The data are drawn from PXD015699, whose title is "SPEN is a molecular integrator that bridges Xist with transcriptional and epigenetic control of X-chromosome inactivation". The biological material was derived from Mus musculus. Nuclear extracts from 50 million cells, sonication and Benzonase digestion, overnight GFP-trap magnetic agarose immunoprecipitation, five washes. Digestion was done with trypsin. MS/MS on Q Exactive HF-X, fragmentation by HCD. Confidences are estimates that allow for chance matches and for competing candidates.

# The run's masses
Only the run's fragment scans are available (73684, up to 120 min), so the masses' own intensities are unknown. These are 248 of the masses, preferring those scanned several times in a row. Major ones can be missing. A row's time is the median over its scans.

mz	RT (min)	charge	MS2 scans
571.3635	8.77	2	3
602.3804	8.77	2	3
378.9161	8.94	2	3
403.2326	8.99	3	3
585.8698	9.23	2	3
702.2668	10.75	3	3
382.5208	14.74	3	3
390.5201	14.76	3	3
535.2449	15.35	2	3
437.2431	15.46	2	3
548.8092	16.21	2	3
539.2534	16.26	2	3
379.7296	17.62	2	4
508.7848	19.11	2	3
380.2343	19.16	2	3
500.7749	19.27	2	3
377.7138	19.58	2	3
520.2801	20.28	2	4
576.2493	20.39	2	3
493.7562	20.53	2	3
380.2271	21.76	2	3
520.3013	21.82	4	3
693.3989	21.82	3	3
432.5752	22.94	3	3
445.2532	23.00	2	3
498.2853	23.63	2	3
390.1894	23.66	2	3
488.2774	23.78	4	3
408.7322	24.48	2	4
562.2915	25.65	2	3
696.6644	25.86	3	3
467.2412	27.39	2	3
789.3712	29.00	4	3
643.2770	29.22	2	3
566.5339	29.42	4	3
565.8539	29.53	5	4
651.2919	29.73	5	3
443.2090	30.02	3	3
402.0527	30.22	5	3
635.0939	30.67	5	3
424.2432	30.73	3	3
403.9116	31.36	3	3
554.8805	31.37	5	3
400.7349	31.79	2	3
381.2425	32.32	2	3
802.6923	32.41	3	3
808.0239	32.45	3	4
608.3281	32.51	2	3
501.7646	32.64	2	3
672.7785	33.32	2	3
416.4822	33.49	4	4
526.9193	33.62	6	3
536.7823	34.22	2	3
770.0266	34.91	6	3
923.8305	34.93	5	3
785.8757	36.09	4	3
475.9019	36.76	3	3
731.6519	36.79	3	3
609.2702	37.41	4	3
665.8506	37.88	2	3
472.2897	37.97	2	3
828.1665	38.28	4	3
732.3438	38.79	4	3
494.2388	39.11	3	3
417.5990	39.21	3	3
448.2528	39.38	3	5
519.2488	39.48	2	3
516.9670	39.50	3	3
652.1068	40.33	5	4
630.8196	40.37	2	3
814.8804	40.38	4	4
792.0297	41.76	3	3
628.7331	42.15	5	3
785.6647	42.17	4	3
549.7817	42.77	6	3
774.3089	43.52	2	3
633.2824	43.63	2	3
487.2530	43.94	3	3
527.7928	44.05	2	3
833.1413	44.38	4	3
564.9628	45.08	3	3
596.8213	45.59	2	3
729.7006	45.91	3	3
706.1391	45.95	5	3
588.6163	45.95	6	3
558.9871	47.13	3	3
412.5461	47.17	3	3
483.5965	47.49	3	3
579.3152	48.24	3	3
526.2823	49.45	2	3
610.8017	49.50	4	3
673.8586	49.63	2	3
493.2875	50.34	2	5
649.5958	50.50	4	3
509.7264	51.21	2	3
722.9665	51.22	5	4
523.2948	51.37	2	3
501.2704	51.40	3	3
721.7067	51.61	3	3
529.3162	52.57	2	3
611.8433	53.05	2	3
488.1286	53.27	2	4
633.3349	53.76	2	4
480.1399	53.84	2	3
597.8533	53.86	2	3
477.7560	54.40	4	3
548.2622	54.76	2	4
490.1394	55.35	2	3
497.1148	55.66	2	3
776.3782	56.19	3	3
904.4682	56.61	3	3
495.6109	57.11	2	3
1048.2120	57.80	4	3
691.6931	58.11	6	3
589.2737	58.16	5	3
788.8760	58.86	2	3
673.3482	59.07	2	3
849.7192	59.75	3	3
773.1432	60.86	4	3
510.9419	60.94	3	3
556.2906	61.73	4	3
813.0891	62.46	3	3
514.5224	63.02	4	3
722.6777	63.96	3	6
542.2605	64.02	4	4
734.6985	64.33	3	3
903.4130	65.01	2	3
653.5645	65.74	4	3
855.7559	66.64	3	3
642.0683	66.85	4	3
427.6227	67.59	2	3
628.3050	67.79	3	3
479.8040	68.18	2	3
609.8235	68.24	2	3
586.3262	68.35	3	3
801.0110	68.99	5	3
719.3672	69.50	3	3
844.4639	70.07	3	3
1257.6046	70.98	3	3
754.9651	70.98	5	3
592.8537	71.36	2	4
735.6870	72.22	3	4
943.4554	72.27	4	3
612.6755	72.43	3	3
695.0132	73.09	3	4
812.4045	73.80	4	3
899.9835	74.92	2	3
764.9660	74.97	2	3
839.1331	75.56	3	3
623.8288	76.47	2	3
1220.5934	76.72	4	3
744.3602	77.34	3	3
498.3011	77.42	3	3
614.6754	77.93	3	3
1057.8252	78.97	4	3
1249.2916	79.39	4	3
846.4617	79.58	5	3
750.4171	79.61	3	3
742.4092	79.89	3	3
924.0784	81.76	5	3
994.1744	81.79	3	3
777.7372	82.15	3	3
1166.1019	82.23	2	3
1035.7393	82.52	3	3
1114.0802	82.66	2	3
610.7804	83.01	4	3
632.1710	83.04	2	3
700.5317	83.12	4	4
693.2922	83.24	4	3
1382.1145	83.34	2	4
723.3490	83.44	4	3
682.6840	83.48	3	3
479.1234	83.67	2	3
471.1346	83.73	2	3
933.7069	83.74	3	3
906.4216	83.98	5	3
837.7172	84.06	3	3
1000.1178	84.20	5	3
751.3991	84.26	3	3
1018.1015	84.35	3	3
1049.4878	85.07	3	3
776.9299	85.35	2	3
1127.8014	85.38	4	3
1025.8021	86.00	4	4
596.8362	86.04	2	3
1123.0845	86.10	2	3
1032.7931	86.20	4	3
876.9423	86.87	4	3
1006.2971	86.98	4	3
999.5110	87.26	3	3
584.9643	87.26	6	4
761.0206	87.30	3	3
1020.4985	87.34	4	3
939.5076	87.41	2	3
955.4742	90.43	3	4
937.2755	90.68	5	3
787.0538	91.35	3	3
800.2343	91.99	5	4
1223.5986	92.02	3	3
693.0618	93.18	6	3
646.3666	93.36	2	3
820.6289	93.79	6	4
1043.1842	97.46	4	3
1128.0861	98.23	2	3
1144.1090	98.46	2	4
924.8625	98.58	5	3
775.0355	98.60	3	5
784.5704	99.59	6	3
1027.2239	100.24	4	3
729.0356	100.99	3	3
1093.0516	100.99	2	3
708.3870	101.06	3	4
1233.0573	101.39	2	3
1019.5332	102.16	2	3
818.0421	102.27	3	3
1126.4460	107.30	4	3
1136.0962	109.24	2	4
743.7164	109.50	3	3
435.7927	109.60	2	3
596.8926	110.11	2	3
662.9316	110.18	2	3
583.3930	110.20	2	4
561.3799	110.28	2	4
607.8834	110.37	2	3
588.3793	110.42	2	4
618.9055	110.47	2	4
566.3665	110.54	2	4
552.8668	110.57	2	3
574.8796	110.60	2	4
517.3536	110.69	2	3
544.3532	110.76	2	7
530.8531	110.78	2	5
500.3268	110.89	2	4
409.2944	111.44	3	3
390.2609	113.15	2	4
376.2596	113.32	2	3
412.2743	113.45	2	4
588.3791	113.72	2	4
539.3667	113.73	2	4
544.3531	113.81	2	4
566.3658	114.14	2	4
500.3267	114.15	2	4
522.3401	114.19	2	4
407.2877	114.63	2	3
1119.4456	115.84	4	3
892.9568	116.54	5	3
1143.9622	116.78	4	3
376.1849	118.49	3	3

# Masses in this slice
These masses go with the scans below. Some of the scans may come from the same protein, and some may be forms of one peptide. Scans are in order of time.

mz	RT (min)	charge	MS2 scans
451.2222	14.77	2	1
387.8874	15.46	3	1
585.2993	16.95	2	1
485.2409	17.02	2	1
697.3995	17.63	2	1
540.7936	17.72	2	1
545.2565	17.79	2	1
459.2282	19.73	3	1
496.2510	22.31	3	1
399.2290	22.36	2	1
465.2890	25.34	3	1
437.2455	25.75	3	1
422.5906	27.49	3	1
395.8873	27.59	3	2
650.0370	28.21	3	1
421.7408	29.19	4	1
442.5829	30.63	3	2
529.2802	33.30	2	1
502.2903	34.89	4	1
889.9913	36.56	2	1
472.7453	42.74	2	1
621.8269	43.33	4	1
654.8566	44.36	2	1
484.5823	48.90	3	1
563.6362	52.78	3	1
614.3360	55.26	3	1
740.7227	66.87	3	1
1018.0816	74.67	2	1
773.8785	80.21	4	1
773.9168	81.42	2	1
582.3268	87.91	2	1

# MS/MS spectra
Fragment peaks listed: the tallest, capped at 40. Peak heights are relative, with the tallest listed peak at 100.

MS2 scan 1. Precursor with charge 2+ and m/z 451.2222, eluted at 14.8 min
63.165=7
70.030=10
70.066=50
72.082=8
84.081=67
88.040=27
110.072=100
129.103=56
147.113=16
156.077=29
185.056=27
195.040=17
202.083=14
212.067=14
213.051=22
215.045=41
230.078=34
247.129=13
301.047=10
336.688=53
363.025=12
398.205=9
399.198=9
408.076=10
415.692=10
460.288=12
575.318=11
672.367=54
Peaks accounted for: 70.066 Imm-P, 84.081 Imm-K-NH3, 88.040 a1+, 129.103 y1-H2O+, 147.113 y1+, 202.083 a2+, 212.067 b2-H2O+, 213.051 b2-NH3+, 230.078 b2+, 336.688 y6++, 398.205 PDGK internal, 460.288 y4+, 575.318 y5+, 672.367 y6+
Interpretation: DNPDGKQK
Est. probability: 99%
Other possibilities: n/a
From: Treacle protein (Tcof1, O08784)

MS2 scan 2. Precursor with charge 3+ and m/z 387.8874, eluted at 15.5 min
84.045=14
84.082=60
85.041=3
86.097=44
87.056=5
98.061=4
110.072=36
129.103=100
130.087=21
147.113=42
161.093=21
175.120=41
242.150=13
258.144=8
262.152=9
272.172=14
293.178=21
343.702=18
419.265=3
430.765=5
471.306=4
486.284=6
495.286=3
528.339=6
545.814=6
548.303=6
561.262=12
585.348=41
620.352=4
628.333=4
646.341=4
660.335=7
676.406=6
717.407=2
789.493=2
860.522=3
Peaks accounted for: 84.045 Imm-E-H2O, 84.082 Imm-K-NH3, 86.097 Imm-L/I, 129.103 y1-H2O+, 130.087 y1-NH3+, 147.113 y1+, 419.265 y4+, 430.765 y8++, 486.284 y9-H2O++, 495.286 y9++, 545.814 y10++, 548.303 y5+, 676.406 y6+, 789.493 y7+, 860.522 y8+
Interpretation: ATEAIKESGKK
Est. probability: 99%
Other possibilities: n/a
From: Treacle protein (Tcof1, O08784)

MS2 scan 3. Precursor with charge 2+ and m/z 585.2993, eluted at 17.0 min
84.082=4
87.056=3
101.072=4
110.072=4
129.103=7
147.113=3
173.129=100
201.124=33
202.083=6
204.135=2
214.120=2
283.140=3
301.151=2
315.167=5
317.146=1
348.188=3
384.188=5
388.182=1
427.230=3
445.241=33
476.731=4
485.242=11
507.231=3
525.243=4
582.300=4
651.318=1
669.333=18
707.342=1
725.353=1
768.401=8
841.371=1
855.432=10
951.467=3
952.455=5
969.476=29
Peaks accounted for: 84.082 Imm-K-NH3, 87.056 Imm-N, 110.072 Imm-H, 129.103 y1-H2O+, 147.113 y1+, 173.129 a2+, 201.124 b2+, 202.083 NS internal, 204.135 y2+, 214.120 VN internal, 283.140 y6-NH3++, 301.151 VNS internal, 315.167 b3+, 348.188 y4+, 384.188 b4-H2O+, 388.182 NSVS internal, 427.230 y5-H2O+, 445.241 y5+, 476.731 y10-NH3++, 485.242 y10++, 582.300 y6+, 651.318 y7-H2O+, 669.333 y7+, 707.342 b7-H2O+, 725.353 b7+, 768.401 y8+, 855.432 y9+, 951.467 y10-H2O+, 952.455 y10-NH3+, 969.476 y10+
Interpretation: TVNSVSHPGSGK
Est. probability: 99%
Other possibilities: n/a
From: Treacle protein (Tcof1, O08784)

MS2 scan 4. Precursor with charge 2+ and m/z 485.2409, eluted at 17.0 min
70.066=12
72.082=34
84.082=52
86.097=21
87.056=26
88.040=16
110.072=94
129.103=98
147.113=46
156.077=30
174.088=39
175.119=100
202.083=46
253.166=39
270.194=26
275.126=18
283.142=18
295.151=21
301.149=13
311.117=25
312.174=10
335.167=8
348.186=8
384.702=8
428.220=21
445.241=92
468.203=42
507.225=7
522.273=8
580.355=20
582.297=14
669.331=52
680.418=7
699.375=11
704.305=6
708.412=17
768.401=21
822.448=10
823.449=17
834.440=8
Relative to scan 3, this peptide measures about 200.12 Da lighter. Recurring here: that scan's y1+, y4+, y5+, y6+, y7+ and y8+.
Peaks accounted for: 70.066 Imm-P, 72.082 Imm-V, 84.082 Imm-K-NH3, 87.056 a1+, 110.072 Imm-H, 129.103 y1-H2O+, 147.113 y1+, 174.088 a2+, 202.083 b2+, 283.142 b3-H2O+, 301.149 b3+, 335.167 y7++, 348.186 y4+, 384.702 y8++, 428.220 y9++, 445.241 y5+, 507.225 b5-H2O+, 582.297 y6+, 669.331 y7+, 768.401 y8+
Interpretation: NSVSHPGSGK
Est. probability: 99%
Other possibilities: n/a
From: Treacle protein (Tcof1, O08784)

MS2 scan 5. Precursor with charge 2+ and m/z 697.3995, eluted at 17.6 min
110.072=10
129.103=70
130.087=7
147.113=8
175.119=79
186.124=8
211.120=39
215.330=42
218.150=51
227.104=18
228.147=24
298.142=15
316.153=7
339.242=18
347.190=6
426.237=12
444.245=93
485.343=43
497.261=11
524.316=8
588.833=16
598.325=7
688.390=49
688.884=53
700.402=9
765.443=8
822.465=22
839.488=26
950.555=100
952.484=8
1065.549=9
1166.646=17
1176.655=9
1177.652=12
Peaks accounted for: 129.103 y1-H2O+, 130.087 y1-NH3+, 147.113 y1+, 186.124 GK internal, 211.120 b2-NH3+, 218.150 y2+, 227.104 PE internal, 228.147 b2+, 298.142 PEA internal, 347.190 y3+, 426.237 y4-H2O+, 444.245 y4+, 524.316 b11++, 588.833 b12++, 688.390 precursor-H2O++, 688.884 precursor-NH3++, 700.402 y7+, 765.443 b8+, 822.465 b9+, 950.555 b10+, 1166.646 y12+, 1176.655 b12+, 1177.652 b12+ M+1
Interpretation: ARPVAAQAGKPEAK
Est. probability: 99%
Other possibilities: n/a
From: Treacle protein (Tcof1, O08784)

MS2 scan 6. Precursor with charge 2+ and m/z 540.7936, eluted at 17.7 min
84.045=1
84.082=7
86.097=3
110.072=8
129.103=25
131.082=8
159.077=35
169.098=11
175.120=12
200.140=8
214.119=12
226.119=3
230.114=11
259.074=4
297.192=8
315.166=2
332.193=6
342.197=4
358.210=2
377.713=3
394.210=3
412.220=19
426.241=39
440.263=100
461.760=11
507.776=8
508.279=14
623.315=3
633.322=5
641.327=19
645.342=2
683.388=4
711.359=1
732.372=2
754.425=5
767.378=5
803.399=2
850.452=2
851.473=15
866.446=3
Peaks accounted for: 84.082 Imm-K-NH3, 131.082 a2+, 159.077 b2+, 169.098 AP internal, 175.120 y1+, 200.140 AK internal, 230.114 b3+, 297.192 PAK internal, 315.166 AKD internal, 342.197 y6++, 377.713 y7++, 412.220 PAKD internal, 426.241 y8++, 440.263 y4+, 461.760 y9++, 623.315 b7-H2O+, 641.327 b7+, 683.388 y6+, 754.425 y7+, 851.473 y8+
Interpretation: SAAPAKDPPAR
Est. probability: 99%
Other possibilities: n/a
From: Treacle protein (Tcof1, O08784)

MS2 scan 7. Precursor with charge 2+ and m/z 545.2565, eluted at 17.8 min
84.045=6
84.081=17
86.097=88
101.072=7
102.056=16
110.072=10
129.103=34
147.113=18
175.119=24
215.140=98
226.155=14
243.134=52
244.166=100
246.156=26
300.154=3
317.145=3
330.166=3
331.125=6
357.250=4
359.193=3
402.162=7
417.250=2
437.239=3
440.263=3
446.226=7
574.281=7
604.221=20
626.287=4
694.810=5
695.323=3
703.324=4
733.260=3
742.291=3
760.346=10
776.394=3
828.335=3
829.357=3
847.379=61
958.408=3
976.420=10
Peaks accounted for: 84.045 Imm-E-H2O, 84.081 Imm-K-NH3, 86.097 Imm-L/I, 101.072 Imm-Q, 102.056 Imm-E, 129.103 y1-H2O+, 147.113 y1+, 215.140 a2+, 226.155 y2-H2O+, 243.134 b2+, 244.166 y2+, 330.166 b3+, 331.125 QSD internal, 359.193 y3+, 402.162 SGEQ internal, 446.226 y4+, 574.281 y5+, 703.324 y6+, 760.346 y7+, 828.335 b8-H2O+, 847.379 y8+, 958.408 y9-H2O+, 976.420 y9+
Interpretation: LESGEQSDPK
Est. probability: 99%
Other possibilities: n/a
From: Treacle protein (Tcof1, O08784)

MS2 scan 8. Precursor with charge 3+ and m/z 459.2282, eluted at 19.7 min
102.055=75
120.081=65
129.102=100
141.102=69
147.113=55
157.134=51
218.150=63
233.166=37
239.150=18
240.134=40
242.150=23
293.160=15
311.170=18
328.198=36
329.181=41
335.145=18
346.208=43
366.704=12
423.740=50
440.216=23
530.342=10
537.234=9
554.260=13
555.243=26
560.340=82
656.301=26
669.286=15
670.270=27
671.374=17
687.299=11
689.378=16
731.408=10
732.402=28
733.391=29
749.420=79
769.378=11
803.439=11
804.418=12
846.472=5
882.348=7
Peaks accounted for: 102.055 Imm-E, 120.081 b2-H2O++, 129.102 y1-H2O+, 147.113 y1+, 218.150 y2+, 239.150 b2-H2O+, 240.134 b2-NH3+, 242.150 LQ internal, 311.170 b3-NH3+, 328.198 b3+, 329.181 y3-NH3+, 335.145 b6-H2O++, 346.208 y3+, 440.216 b4-NH3+, 554.260 b5-H2O+, 555.243 b5-NH3+, 560.340 y5+, 669.286 b6-H2O+, 670.270 b6-NH3+, 671.374 y6-H2O+, 687.299 b6+, 689.378 y6+, 804.418 y7+
Interpretation: QKAEDDETLQAK
Est. probability: 99%
Other possibilities: n/a
From: Treacle protein (Tcof1, O08784)

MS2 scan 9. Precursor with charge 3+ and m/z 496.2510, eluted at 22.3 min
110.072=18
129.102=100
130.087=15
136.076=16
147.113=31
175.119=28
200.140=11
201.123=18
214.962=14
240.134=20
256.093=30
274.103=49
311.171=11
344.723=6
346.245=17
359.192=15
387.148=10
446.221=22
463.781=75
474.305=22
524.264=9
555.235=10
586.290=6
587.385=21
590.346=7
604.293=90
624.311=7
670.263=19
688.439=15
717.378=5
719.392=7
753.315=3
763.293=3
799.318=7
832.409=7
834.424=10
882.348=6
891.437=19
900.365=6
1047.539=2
Peaks accounted for: 129.102 y1-H2O+, 130.087 y1-NH3+, 147.113 y1+, 240.134 b2+, 311.171 b3+, 344.723 y6++, 346.245 y3+, 474.305 y4+, 524.264 y9++, 555.235 b5+, 587.385 y5+, 624.311 y11++, 670.263 b6+, 688.439 y6+, 799.318 b7+, 882.348 b8-H2O+, 900.365 b8+, 1047.539 y9+
Interpretation: [-17.0265]-QKAEDDETLQAKK
Est. probability: 99%
Other possibilities: n/a
From: Treacle protein (Tcof1, O08784)

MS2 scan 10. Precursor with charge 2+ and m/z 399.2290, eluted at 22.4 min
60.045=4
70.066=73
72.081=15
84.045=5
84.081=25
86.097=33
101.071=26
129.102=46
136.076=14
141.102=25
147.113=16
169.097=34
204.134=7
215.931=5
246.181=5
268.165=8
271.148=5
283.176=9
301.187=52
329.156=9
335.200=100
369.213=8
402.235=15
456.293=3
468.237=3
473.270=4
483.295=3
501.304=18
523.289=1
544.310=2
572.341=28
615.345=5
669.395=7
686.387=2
Peaks accounted for: 70.066 Imm-P, 72.081 Imm-V, 84.081 Imm-K-NH3, 101.071 a2+, 129.102 y1-H2O+, 141.102 AP-CO internal, 147.113 y1+, 169.097 AP internal, 204.134 y2+, 268.165 PAV internal, 283.176 y3-H2O+, 301.187 y3+, 335.200 y7++, 369.213 PAVT internal, 402.235 y4+, 483.295 y5-H2O+, 501.304 y5+, 523.289 PAVTPG internal, 572.341 y6+, 669.395 y7+
Interpretation: GAPAVTPGK
Est. probability: 99%
Other possibilities: n/a
From: Treacle protein (Tcof1, O08784)

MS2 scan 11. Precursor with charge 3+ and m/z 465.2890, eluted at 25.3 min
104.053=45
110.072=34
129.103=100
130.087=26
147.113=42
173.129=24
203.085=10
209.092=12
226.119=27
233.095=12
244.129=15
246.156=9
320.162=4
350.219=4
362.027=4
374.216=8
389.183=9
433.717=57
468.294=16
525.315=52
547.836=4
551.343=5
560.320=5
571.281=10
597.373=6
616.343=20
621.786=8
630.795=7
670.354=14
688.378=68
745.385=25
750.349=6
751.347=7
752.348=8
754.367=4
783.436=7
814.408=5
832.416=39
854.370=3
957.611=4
Peaks accounted for: 110.072 Imm-H, 129.103 y1-H2O+, 130.087 y1-NH3+, 147.113 y1+, 173.129 a2+, 350.219 VHL internal, 468.294 b9++, 547.836 y10++, 597.373 y11++, 957.611 y9+
Interpretation: TVVHLLSGKSPKK
Est. probability: 99%
Other possibilities: n/a
From: Treacle protein (Tcof1, O08784)

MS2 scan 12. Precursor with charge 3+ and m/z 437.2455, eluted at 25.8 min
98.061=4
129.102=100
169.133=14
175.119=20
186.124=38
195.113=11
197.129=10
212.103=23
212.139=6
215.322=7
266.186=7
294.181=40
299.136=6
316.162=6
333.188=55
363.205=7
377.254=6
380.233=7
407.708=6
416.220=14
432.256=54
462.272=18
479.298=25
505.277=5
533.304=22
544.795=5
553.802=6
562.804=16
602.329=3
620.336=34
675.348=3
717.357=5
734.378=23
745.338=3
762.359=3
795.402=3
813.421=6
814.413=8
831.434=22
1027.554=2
Peaks accounted for: 169.133 PV-CO internal, 175.119 y1+, 186.124 b2+, 195.113 PP internal, 197.129 PV internal, 212.103 PN internal, 294.181 PPV internal, 299.136 PNS internal, 316.162 y3-NH3+, 333.188 y3+, 363.205 b4-NH3+, 380.233 b4+, 407.708 y8-NH3++, 416.220 y8++, 432.256 y4+, 462.272 b5-NH3+, 479.298 b5+, 505.277 y10-H2O++, 533.304 y5+, 553.802 y11-H2O++, 562.804 y11++, 602.329 y6-H2O+, 620.336 y6+, 717.357 y7-NH3+, 734.378 y7+, 813.421 y8-H2O+, 814.413 y8-NH3+, 831.434 y8+, 1027.554 y10+
Interpretation: GKPPVPNSTVSAR
Est. probability: 99%
Other possibilities: n/a
From: Treacle protein (Tcof1, O08784)

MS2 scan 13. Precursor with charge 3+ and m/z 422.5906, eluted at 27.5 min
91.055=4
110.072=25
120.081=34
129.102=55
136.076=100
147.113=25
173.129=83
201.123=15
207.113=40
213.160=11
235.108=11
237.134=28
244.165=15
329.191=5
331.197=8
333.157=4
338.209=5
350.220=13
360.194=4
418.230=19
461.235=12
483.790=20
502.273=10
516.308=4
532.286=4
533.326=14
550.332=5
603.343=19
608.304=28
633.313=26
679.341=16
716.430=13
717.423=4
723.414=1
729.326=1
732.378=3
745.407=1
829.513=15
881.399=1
Against scan 11, this peptide measures about 128.10 Da lighter. Recurring here: that scan's y1+. Moved by the same mass, divided by the ion's charge: that scan's y9+ to 829.513 (y8+ here), y10++ to 483.790 (y9++ here), y11++ to 533.326 (y10++ here).
Peaks accounted for: 110.072 Imm-H, 129.102 y1-H2O+, 147.113 y1+, 173.129 a2+, 201.123 b2+, 244.165 y2+, 331.197 y3+, 350.220 VHL internal, 483.790 y9++, 516.308 y5+, 533.326 y10++, 550.332 b5+, 603.343 y6+, 716.430 y7+, 829.513 y8+
Interpretation: TVVHLLSGKSPK
Est. probability: 99%
Other possibilities: n/a
From: Treacle protein (Tcof1, O08784)

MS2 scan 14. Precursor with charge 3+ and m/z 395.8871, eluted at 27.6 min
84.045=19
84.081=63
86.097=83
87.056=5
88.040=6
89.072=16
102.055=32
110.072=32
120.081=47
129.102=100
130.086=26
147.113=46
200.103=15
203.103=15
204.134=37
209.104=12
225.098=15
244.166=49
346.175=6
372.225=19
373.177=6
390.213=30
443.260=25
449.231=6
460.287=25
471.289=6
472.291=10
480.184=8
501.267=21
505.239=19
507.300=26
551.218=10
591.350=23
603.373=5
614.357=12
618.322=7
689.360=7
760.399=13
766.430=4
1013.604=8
Peaks accounted for: 84.045 Imm-E-H2O, 84.081 Imm-K-NH3, 86.097 Imm-L/I, 88.040 Imm-D, 102.055 Imm-E, 129.102 y1-H2O+, 130.086 y1-NH3+, 147.113 y1+, 200.103 AGA internal, 244.166 y2+, 372.225 y4+, 390.213 precursor-NH3+++, 443.260 y5+, 501.267 b5+, 614.357 b6+
Interpretation: KLSGDLEAGAPK
Est. probability: 99%
Other possibilities: n/a
From: Treacle protein (Tcof1, O08784)

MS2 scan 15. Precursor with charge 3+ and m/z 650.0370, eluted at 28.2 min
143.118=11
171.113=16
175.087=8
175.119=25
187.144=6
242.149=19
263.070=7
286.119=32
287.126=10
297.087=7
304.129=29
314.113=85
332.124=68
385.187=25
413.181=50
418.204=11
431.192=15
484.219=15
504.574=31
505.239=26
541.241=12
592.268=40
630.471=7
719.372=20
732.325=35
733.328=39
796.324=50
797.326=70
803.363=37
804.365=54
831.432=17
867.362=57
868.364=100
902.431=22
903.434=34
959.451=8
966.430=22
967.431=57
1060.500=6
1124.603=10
Peaks accounted for: 143.118 a2+, 171.113 b2+, 175.119 y1+, 242.149 b3+, 831.432 y8+, 1124.603 y11+
Interpretation: AVAAPTKGKPPVPNSTVSAR
Est. probability: 90%
Other possibilities: n/a
From: Treacle protein (Tcof1, O08784)

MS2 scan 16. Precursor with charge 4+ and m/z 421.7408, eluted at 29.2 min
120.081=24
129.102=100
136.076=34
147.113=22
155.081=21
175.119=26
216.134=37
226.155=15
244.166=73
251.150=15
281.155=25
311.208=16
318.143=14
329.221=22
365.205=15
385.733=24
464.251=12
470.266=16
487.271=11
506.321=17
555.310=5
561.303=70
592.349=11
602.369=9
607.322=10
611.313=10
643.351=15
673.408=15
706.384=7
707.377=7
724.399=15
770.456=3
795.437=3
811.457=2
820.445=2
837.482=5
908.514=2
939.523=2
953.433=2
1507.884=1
Peaks accounted for: 129.102 y1-H2O+, 136.076 Imm-Y, 147.113 y1+, 155.081 PG internal, 216.134 b2+, 226.155 y2-H2O+, 244.166 y2+, 281.155 y5++, 311.208 b3-H2O+, 318.143 PGY internal, 329.221 b3+, 464.251 y4+, 470.266 b8++, 555.310 b5+, 561.303 y5+, 611.313 PEKQQ internal, 724.399 PEKQQL internal, 939.523 b8+
Interpretation: SKLPEKQQLAPGYPK
Est. probability: 99%
Other possibilities: n/a
From: Treacle protein (Tcof1, O08784)

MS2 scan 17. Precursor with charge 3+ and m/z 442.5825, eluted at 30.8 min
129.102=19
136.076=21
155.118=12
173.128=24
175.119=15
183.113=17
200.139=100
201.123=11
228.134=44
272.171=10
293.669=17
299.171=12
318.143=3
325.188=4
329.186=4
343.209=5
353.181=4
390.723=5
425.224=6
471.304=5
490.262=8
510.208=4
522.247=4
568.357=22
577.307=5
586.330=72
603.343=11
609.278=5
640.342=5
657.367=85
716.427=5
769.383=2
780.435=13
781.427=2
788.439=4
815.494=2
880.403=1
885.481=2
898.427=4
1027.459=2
Peaks accounted for: 136.076 Imm-Y, 175.119 y1+, 272.171 y2+, 343.209 y3+, 353.181 b3-NH3+, 471.304 y4+, 568.357 y5+, 577.307 b6-H2O+, 788.439 y7+
Interpretation: QQLAPGYPKAPR
Est. probability: 99%
Other possibilities: n/a
From: Treacle protein (Tcof1, O08784)

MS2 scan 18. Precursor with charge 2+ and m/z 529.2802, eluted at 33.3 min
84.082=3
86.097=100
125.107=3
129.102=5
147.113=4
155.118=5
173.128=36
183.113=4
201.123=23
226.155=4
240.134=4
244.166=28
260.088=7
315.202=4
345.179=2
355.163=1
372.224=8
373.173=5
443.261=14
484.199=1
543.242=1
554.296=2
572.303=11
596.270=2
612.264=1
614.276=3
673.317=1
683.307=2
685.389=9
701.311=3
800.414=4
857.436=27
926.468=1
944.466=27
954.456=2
Against scan 14, this peptide measures about 128.09 Da lighter. Recurring here: that scan's y1+, y2+, y4+ and y5+. Shifted by that mass: that scan's b5+ to 373.173 (b4+ here).
Peaks accounted for: 84.082 Imm-K-NH3, 86.097 Imm-L/I, 129.102 y1-H2O+, 147.113 y1+, 173.128 a2+, 183.113 b2-H2O+, 201.123 b2+, 226.155 y2-H2O+, 240.134 b3-H2O+, 244.166 y2+, 260.088 SGD internal, 315.202 y3+, 345.179 a4+, 355.163 b4-H2O+, 372.224 y4+, 373.173 b4+, 443.261 y5+, 554.296 y6-H2O+, 572.303 y6+, 685.389 y7+, 800.414 y8+, 857.436 y9+, 944.466 y10+
Interpretation: LSGDLEAGAPK
Est. probability: 99%
Other possibilities: n/a
From: Treacle protein (Tcof1, O08784)

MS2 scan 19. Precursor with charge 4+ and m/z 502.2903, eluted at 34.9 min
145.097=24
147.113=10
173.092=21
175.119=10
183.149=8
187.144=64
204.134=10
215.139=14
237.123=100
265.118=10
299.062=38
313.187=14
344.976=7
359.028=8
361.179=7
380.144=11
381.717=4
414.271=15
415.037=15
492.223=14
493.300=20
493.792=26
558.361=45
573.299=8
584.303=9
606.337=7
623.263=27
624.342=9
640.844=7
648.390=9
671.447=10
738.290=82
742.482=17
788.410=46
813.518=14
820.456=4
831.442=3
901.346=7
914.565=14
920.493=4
Peaks accounted for: 145.097 a2+, 147.113 y1+, 173.092 b2+, 313.187 PSK internal, 493.300 y10++, 558.361 y5+, 606.337 b6-H2O+, 624.342 b6+, 671.447 y6+, 742.482 y7+, 813.518 y8+, 914.565 y9+
Interpretation: ATPRPTPVNSATAALPSKVK
Est. probability: 99%
Other possibilities: n/a
From: Treacle protein (Tcof1, O08784)
Likely interfering peptide: TYDMMEGR (2+), giving 175.119 y1+, 265.118 b2+, 380.144 b3+, 492.223 y4+, 623.263 y5+, 738.290 y6+

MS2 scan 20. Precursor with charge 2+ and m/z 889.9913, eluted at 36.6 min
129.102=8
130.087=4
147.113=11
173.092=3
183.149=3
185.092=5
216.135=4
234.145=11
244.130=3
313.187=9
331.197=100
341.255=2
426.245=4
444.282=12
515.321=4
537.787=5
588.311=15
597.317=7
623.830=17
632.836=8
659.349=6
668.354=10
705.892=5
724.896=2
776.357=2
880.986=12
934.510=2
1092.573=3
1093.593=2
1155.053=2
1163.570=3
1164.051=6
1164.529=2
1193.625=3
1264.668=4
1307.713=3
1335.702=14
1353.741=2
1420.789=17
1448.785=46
Relative to scan 19, the neutral mass is about 227.16 Da lighter. The peaks in common include that scan's b2+ and y1+. Moved by the same mass: that scan's y5+ to 331.197 (y3+ here), y6+ to 444.282 (y4+ here), y7+ to 515.321 (y5+ here).
Peaks accounted for: 129.102 y1-H2O+, 130.087 y1-NH3+, 147.113 y1+, 173.092 b2+, 185.092 PS internal, 216.135 y2-H2O+, 234.145 y2+, 244.130 ATA internal, 313.187 y3-H2O+, 331.197 y3+, 426.245 b4+, 444.282 y4+, 515.321 y5+, 537.787 b11-H2O++, 588.311 b12-H2O++, 597.317 b12++, 623.830 b13-H2O++, 632.836 b13++, 659.349 b14-H2O++, 668.354 b14++, 724.896 b15++, 880.986 precursor-H2O++, 934.510 b9+, 1092.573 b11+, 1193.625 b12+, 1264.668 b13+, 1307.713 a14+, 1335.702 b14+, 1353.741 y14+, 1420.789 a15+, 1448.785 b15+
Interpretation: ATPRPTPVNSATAALPSK
Est. probability: 99%
Other possibilities: n/a
From: Treacle protein (Tcof1, O08784)

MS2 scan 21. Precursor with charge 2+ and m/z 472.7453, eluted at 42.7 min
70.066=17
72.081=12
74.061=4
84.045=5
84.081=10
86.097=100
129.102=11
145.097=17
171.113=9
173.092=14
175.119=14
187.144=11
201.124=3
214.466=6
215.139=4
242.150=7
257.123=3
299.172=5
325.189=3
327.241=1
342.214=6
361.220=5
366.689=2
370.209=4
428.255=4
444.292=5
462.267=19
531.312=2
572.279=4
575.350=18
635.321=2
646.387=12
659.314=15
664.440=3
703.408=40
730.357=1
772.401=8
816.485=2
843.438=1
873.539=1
Peaks accounted for: 74.061 a1+, 86.097 Imm-L/I, 145.097 a2+, 173.092 b2+, 175.119 y1+, 201.124 IS internal, 572.279 y4+, 659.314 y5+, 772.401 y6+, 843.438 y7+
Interpretation: TAISFYSR
Est. probability: 99%
Other possibilities: n/a
From: Intermembrane lipid transfer protein VPS13A (Vps13a, Q5H8C4)
Likely interfering peptide: AGLGAITSVR (2+), giving 242.150 b3+, 299.172 b4+, 361.220 y3+, 370.209 b5+, 462.267 y4+, 575.350 y5+, 646.387 y6+, 703.408 y7+

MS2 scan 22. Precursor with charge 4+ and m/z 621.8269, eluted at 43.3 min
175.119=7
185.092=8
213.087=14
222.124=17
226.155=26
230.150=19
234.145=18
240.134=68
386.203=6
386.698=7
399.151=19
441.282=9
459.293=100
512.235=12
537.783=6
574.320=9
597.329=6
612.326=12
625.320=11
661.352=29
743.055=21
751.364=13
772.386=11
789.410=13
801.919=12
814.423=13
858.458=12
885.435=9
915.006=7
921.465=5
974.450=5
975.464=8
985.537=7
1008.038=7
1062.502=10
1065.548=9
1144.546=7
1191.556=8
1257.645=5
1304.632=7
Peaks accounted for: 185.092 PD-CO internal, 213.087 PD internal, 226.155 KP internal, 230.150 y4++, 234.145 y2+, 240.134 b2-H2O+, 386.203 y7-H2O++, 386.698 y7-NH3++, 399.151 PDGE internal, 441.282 y4-H2O+, 459.293 y4+, 512.235 PDGEL internal, 574.320 y5+, 625.320 PDGELL internal, 661.352 y6+, 743.055 y21+++, 751.364 b7-H2O+, 772.386 y7-NH3+, 789.410 y7+, 801.919 y15++, 858.458 y16++, 915.006 y17++, 921.465 b9-H2O+, 1008.038 y19++, 1062.502 y10+, 1065.548 y20++, 1191.556 y11+, 1304.632 y12+
Interpretation: EKPDGELLGIKLESGEQSDPKSK
Est. probability: 99%
Other possibilities: n/a
From: Treacle protein (Tcof1, O08784)

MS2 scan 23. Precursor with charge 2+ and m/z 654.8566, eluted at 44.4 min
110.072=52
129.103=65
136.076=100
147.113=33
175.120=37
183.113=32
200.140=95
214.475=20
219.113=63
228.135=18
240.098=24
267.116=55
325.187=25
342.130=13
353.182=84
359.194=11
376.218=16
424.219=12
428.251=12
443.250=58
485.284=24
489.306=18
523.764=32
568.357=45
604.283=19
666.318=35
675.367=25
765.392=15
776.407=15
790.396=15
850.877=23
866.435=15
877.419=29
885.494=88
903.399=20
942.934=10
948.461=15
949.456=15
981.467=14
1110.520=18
Peaks accounted for: 136.076 Imm-Y, 175.120 y1+, 240.098 b2+, 325.187 a3+, 353.182 b3+, 424.219 b4+, 443.250 y8++, 568.357 y5+, 885.494 y8+
Interpretation: [-17.0265]-QQLAPGYPKAPR
Est. probability: 90%
Other possibilities: n/a
From: Treacle protein (Tcof1, O08784)
Likely interfering peptide: YMLTHQELASDGEIQTK (3+), giving 147.113 y1+, 376.218 y3+, 489.306 y4+, 675.367 y6+, 790.396 y7+, 903.399 b7+, 948.461 y9+

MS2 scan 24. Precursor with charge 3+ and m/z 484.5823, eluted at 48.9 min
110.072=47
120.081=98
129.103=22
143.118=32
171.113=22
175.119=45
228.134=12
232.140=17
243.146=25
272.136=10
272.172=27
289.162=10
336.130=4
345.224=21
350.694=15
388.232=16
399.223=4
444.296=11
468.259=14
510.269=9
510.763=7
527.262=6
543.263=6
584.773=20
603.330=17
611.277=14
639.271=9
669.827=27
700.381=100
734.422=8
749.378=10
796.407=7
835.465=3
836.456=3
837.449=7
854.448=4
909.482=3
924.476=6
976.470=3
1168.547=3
Peaks accounted for: 110.072 Imm-H, 143.118 a2+, 171.113 b2+, 175.119 y1+, 350.694 y6++, 399.223 b4+, 527.262 y9++, 584.773 y10++, 603.330 y5+, 669.827 y12++, 700.381 y6+, 837.449 y7+, 924.476 y8+, 1168.547 y10+
Interpretation: LGIDESHPPSLMR
Est. probability: 99%
Other possibilities: n/a
From: Tetratricopeptide repeat protein 14 (Ttc14, Q9CSP9)

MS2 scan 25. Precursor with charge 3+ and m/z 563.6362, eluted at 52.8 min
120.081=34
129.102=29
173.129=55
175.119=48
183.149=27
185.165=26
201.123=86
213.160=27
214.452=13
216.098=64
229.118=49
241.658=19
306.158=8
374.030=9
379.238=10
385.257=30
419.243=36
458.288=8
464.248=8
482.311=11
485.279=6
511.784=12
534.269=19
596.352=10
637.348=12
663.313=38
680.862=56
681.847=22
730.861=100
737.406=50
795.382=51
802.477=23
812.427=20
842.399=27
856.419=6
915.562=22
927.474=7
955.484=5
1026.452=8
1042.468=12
Peaks accounted for: 175.119 y1+, 216.098 b2+, 379.238 y6++, 637.348 y11++, 680.862 y12++, 737.406 y13++
Interpretation: SQISSINSDIEALRR
Est. probability: 90%
Other possibilities: n/a
From: Myosin phosphatase Rho-interacting protein (Mprip, P97434)

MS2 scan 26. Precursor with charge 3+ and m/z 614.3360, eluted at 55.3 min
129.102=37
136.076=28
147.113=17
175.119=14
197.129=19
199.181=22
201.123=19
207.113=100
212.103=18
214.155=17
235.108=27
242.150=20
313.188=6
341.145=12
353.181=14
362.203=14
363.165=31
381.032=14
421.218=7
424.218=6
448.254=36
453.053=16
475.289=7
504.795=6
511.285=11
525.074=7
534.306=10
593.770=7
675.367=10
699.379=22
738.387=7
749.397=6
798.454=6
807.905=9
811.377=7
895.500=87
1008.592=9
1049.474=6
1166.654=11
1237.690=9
Peaks accounted for: 129.102 y1-H2O+, 147.113 y1+, 197.129 PV internal, 201.123 IS internal, 207.113 a2+, 214.155 QI-CO internal, 235.108 b2+, 242.150 QI internal, 313.188 IQA internal, 362.203 y3+, 363.165 b3+, 421.218 PVSH internal, 448.254 y8++, 475.289 y4+, 504.795 y9++, 534.306 PVSHI internal, 699.379 y6+, 798.454 y7+, 895.500 y8+, 1008.592 y9+, 1166.654 y11+, 1237.690 y12+
Interpretation: SFQIQASALPVSHISQK
Est. probability: 99%
Other possibilities: n/a
From: Intermembrane lipid transfer protein VPS13A (Vps13a, Q5H8C4)

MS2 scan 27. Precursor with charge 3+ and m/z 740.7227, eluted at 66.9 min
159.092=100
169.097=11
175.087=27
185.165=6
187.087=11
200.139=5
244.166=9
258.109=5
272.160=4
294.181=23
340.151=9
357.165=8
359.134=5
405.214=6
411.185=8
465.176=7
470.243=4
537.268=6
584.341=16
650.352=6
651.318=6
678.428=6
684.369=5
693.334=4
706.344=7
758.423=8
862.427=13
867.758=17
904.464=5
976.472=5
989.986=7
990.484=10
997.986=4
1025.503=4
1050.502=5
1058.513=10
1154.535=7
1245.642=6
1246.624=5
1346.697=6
Peaks accounted for: 159.092 Imm-W, 244.166 y2+, 258.109 b2+, 272.160 GIT internal, 340.151 b3-NH3+, 405.214 AYIG internal, 411.185 b4-NH3+, 758.423 y6+, 1245.642 y11+, 1346.697 y12+
Interpretation: QEVAYIGITSSDVVWEAKPK
Est. probability: 90%
Other possibilities: n/a
From: Intermembrane lipid transfer protein VPS13A (Vps13a, Q5H8C4)

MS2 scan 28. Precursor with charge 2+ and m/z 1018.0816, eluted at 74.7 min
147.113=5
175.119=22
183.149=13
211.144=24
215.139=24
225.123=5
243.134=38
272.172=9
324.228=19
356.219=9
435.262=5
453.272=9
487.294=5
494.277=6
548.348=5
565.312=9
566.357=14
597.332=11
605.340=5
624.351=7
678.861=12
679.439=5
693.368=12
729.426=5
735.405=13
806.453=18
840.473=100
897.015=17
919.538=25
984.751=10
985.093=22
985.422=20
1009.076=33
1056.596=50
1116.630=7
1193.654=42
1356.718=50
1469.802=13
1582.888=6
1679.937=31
Peaks accounted for: 175.119 y1+, 183.149 LP-CO internal, 211.144 LP internal, 215.139 a2+, 225.123 b2-H2O+, 243.134 b2+, 324.228 LLP internal, 356.219 b3+, 435.262 b4-H2O+, 453.272 b4+, 487.294 PLIY internal, 494.277 y4+, 548.348 b5-H2O+, 565.312 y5+, 566.357 b5+, 597.332 y10++, 624.351 PLIYH internal, 678.861 y11++, 679.439 b6+, 693.368 y6+, 735.405 y12++, 806.453 y7+, 840.473 y14++, 897.015 y15++, 919.538 y8+, 1009.076 precursor-H2O++, 1056.596 y9+, 1116.630 b9+, 1193.654 y10+, 1356.718 y11+, 1469.802 y12+, 1582.888 y13+, 1679.937 y14+
Interpretation: ELLPLIYHHLLQAGYVR
Est. probability: 99%
Other possibilities: n/a
From: Treacle protein (Tcof1, O08784)

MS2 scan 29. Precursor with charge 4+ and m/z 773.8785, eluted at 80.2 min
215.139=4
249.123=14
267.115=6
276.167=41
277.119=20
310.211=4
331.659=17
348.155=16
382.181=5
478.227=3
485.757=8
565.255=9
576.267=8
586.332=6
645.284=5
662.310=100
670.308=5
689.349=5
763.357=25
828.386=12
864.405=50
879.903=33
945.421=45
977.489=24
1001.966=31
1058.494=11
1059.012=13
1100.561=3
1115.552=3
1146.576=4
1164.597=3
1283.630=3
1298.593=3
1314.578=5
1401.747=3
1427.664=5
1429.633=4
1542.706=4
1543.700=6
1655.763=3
Peaks accounted for: 215.139 LT internal, 249.123 a2+, 276.167 y2+, 277.119 b2+, 331.659 y6++, 348.155 b3+, 382.181 y7++, 478.227 y4+, 565.255 y5+, 576.267 b5+, 645.284 y6-NH3+, 662.310 y6+, 689.349 b6+, 763.357 y7+, 864.405 y8+, 879.903 b15++, 945.421 b16++, 977.489 y9+, 1001.966 b17++, 1146.576 b10+, 1283.630 b11+, 1543.700 b13+
Interpretation: FEALDIEKAEHMETNMLILTTPSSDTR
Est. probability: 99%
Other possibilities: n/a
From: Myosin phosphatase Rho-interacting protein (Mprip, P97434)

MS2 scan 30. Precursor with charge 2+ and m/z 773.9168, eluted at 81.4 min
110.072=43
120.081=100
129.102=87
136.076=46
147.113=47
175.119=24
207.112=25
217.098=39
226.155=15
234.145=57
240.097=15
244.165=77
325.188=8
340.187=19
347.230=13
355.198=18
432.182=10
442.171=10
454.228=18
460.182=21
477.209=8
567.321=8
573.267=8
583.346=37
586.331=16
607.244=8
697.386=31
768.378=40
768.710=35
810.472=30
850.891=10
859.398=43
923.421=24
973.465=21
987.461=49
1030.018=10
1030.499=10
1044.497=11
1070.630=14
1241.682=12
Peaks accounted for: 120.081 Imm-F, 129.102 y1-H2O+, 147.113 y1+, 207.112 a2+, 217.098 b2-H2O+, 226.155 y2-H2O+, 244.165 y2+, 325.188 INP internal, 340.187 PLE internal, 355.198 y3-H2O+, 454.228 NPLE internal, 460.182 b5-NH3+, 477.209 b5+, 583.346 y5+, 697.386 y6+, 810.472 y7+, 1070.630 y9+, 1241.682 y11+
Interpretation: FSAGNFLINPLEPK
Est. probability: 99%
Other possibilities: n/a
From: SRSF protein kinase 1 (Srpk1, O70551)

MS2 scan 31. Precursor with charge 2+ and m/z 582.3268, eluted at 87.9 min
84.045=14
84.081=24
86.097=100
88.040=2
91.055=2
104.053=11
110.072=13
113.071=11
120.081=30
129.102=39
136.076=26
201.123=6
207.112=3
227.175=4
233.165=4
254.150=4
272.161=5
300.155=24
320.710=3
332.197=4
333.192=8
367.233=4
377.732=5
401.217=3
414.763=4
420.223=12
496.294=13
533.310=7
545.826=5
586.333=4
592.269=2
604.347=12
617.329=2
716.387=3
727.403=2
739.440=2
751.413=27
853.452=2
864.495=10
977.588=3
Peaks accounted for: 84.081 Imm-K-NH3, 86.097 Imm-L/I, 88.040 Imm-D, 120.081 Imm-F, 129.102 y1-H2O+, 201.123 LS internal, 227.175 LL internal, 272.161 a3+, 300.155 b3+, 332.197 LFA internal, 333.192 y2+, 420.223 y3+, 533.310 y4+, 586.333 y5-H2O+, 604.347 y5+, 751.413 y6+, 864.495 y7+, 977.588 y8+
Interpretation: ADLLFALSWK
Est. probability: 99%
Other possibilities: n/a
From: Tetratricopeptide repeat protein 14 (Ttc14, Q9CSP9)

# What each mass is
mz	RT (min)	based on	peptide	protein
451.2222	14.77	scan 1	DNPDGKQK	Tcof1
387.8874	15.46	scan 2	ATEAIKESGKK	Tcof1
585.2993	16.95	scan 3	TVNSVSHPGSGK	Tcof1
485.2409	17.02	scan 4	NSVSHPGSGK	Tcof1
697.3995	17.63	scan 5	ARPVAAQAGKPEAK	Tcof1
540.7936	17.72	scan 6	SAAPAKDPPAR	Tcof1
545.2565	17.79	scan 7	LESGEQSDPK	Tcof1
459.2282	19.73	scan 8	QKAEDDETLQAK	Tcof1
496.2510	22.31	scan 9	[-17.0265]-QKAEDDETLQAKK	Tcof1
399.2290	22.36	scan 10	GAPAVTPGK	Tcof1
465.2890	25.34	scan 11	TVVHLLSGKSPKK	Tcof1
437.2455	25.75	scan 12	GKPPVPNSTVSAR	Tcof1
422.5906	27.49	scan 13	TVVHLLSGKSPK	Tcof1
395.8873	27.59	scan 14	KLSGDLEAGAPK	Tcof1
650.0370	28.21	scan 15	AVAAPTKGKPPVPNSTVSAR	Tcof1
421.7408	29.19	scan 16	SKLPEKQQLAPGYPK	Tcof1
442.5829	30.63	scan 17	QQLAPGYPKAPR	Tcof1
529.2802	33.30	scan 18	LSGDLEAGAPK	Tcof1
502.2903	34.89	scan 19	ATPRPTPVNSATAALPSKVK	Tcof1
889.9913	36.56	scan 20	ATPRPTPVNSATAALPSK	Tcof1
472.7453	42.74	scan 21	TAISFYSR	Vps13a
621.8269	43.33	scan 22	EKPDGELLGIKLESGEQSDPKSK	Tcof1
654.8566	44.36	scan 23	[-17.0265]-QQLAPGYPKAPR	Tcof1
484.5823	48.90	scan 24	LGIDESHPPSLMR	Ttc14
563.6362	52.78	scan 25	SQISSINSDIEALRR	Mprip
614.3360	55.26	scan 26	SFQIQASALPVSHISQK	Vps13a
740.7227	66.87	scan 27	QEVAYIGITSSDVVWEAKPK	Vps13a
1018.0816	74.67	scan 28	ELLPLIYHHLLQAGYVR	Tcof1
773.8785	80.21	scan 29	FEALDIEKAEHMETNMLILTTPSSDTR	Mprip
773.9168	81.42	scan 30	FSAGNFLINPLEPK	Srpk1
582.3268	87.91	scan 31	ADLLFALSWK	Ttc14

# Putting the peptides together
- Scans 1, 2, 3, 4, 5, 6, 7, 8, 9, 10, 11, 12, 13, 14, 15, 16, 17, 18, 19, 20, 22, 23 and 28: 22 peptides of Treacle protein (Tcof1, O08784). These scans cover residues 9-25, 63-75, 103-122, 133-157, 224-234, 390-412, 708-727, 971-988, 1083-1090, 1174-1184, 1189-1200 and 1250-1272 of its 1320 residues.
- Scans 21, 26 and 27: 3 peptides of Intermembrane lipid transfer protein VPS13A (Vps13a, Q5H8C4). These scans cover residues 805-821, 1824-1831 and 2535-2554 of its 3166 residues.
- Scans 24 and 31: 2 peptides of Tetratricopeptide repeat protein 14 (Ttc14, Q9CSP9). These scans cover residues 71-80 and 269-281 of its 766 residues.
- Scans 25 and 29: 2 peptides of Myosin phosphatase Rho-interacting protein (Mprip, P97434). These scans cover residues 307-333 and 792-806 of its 1024 residues.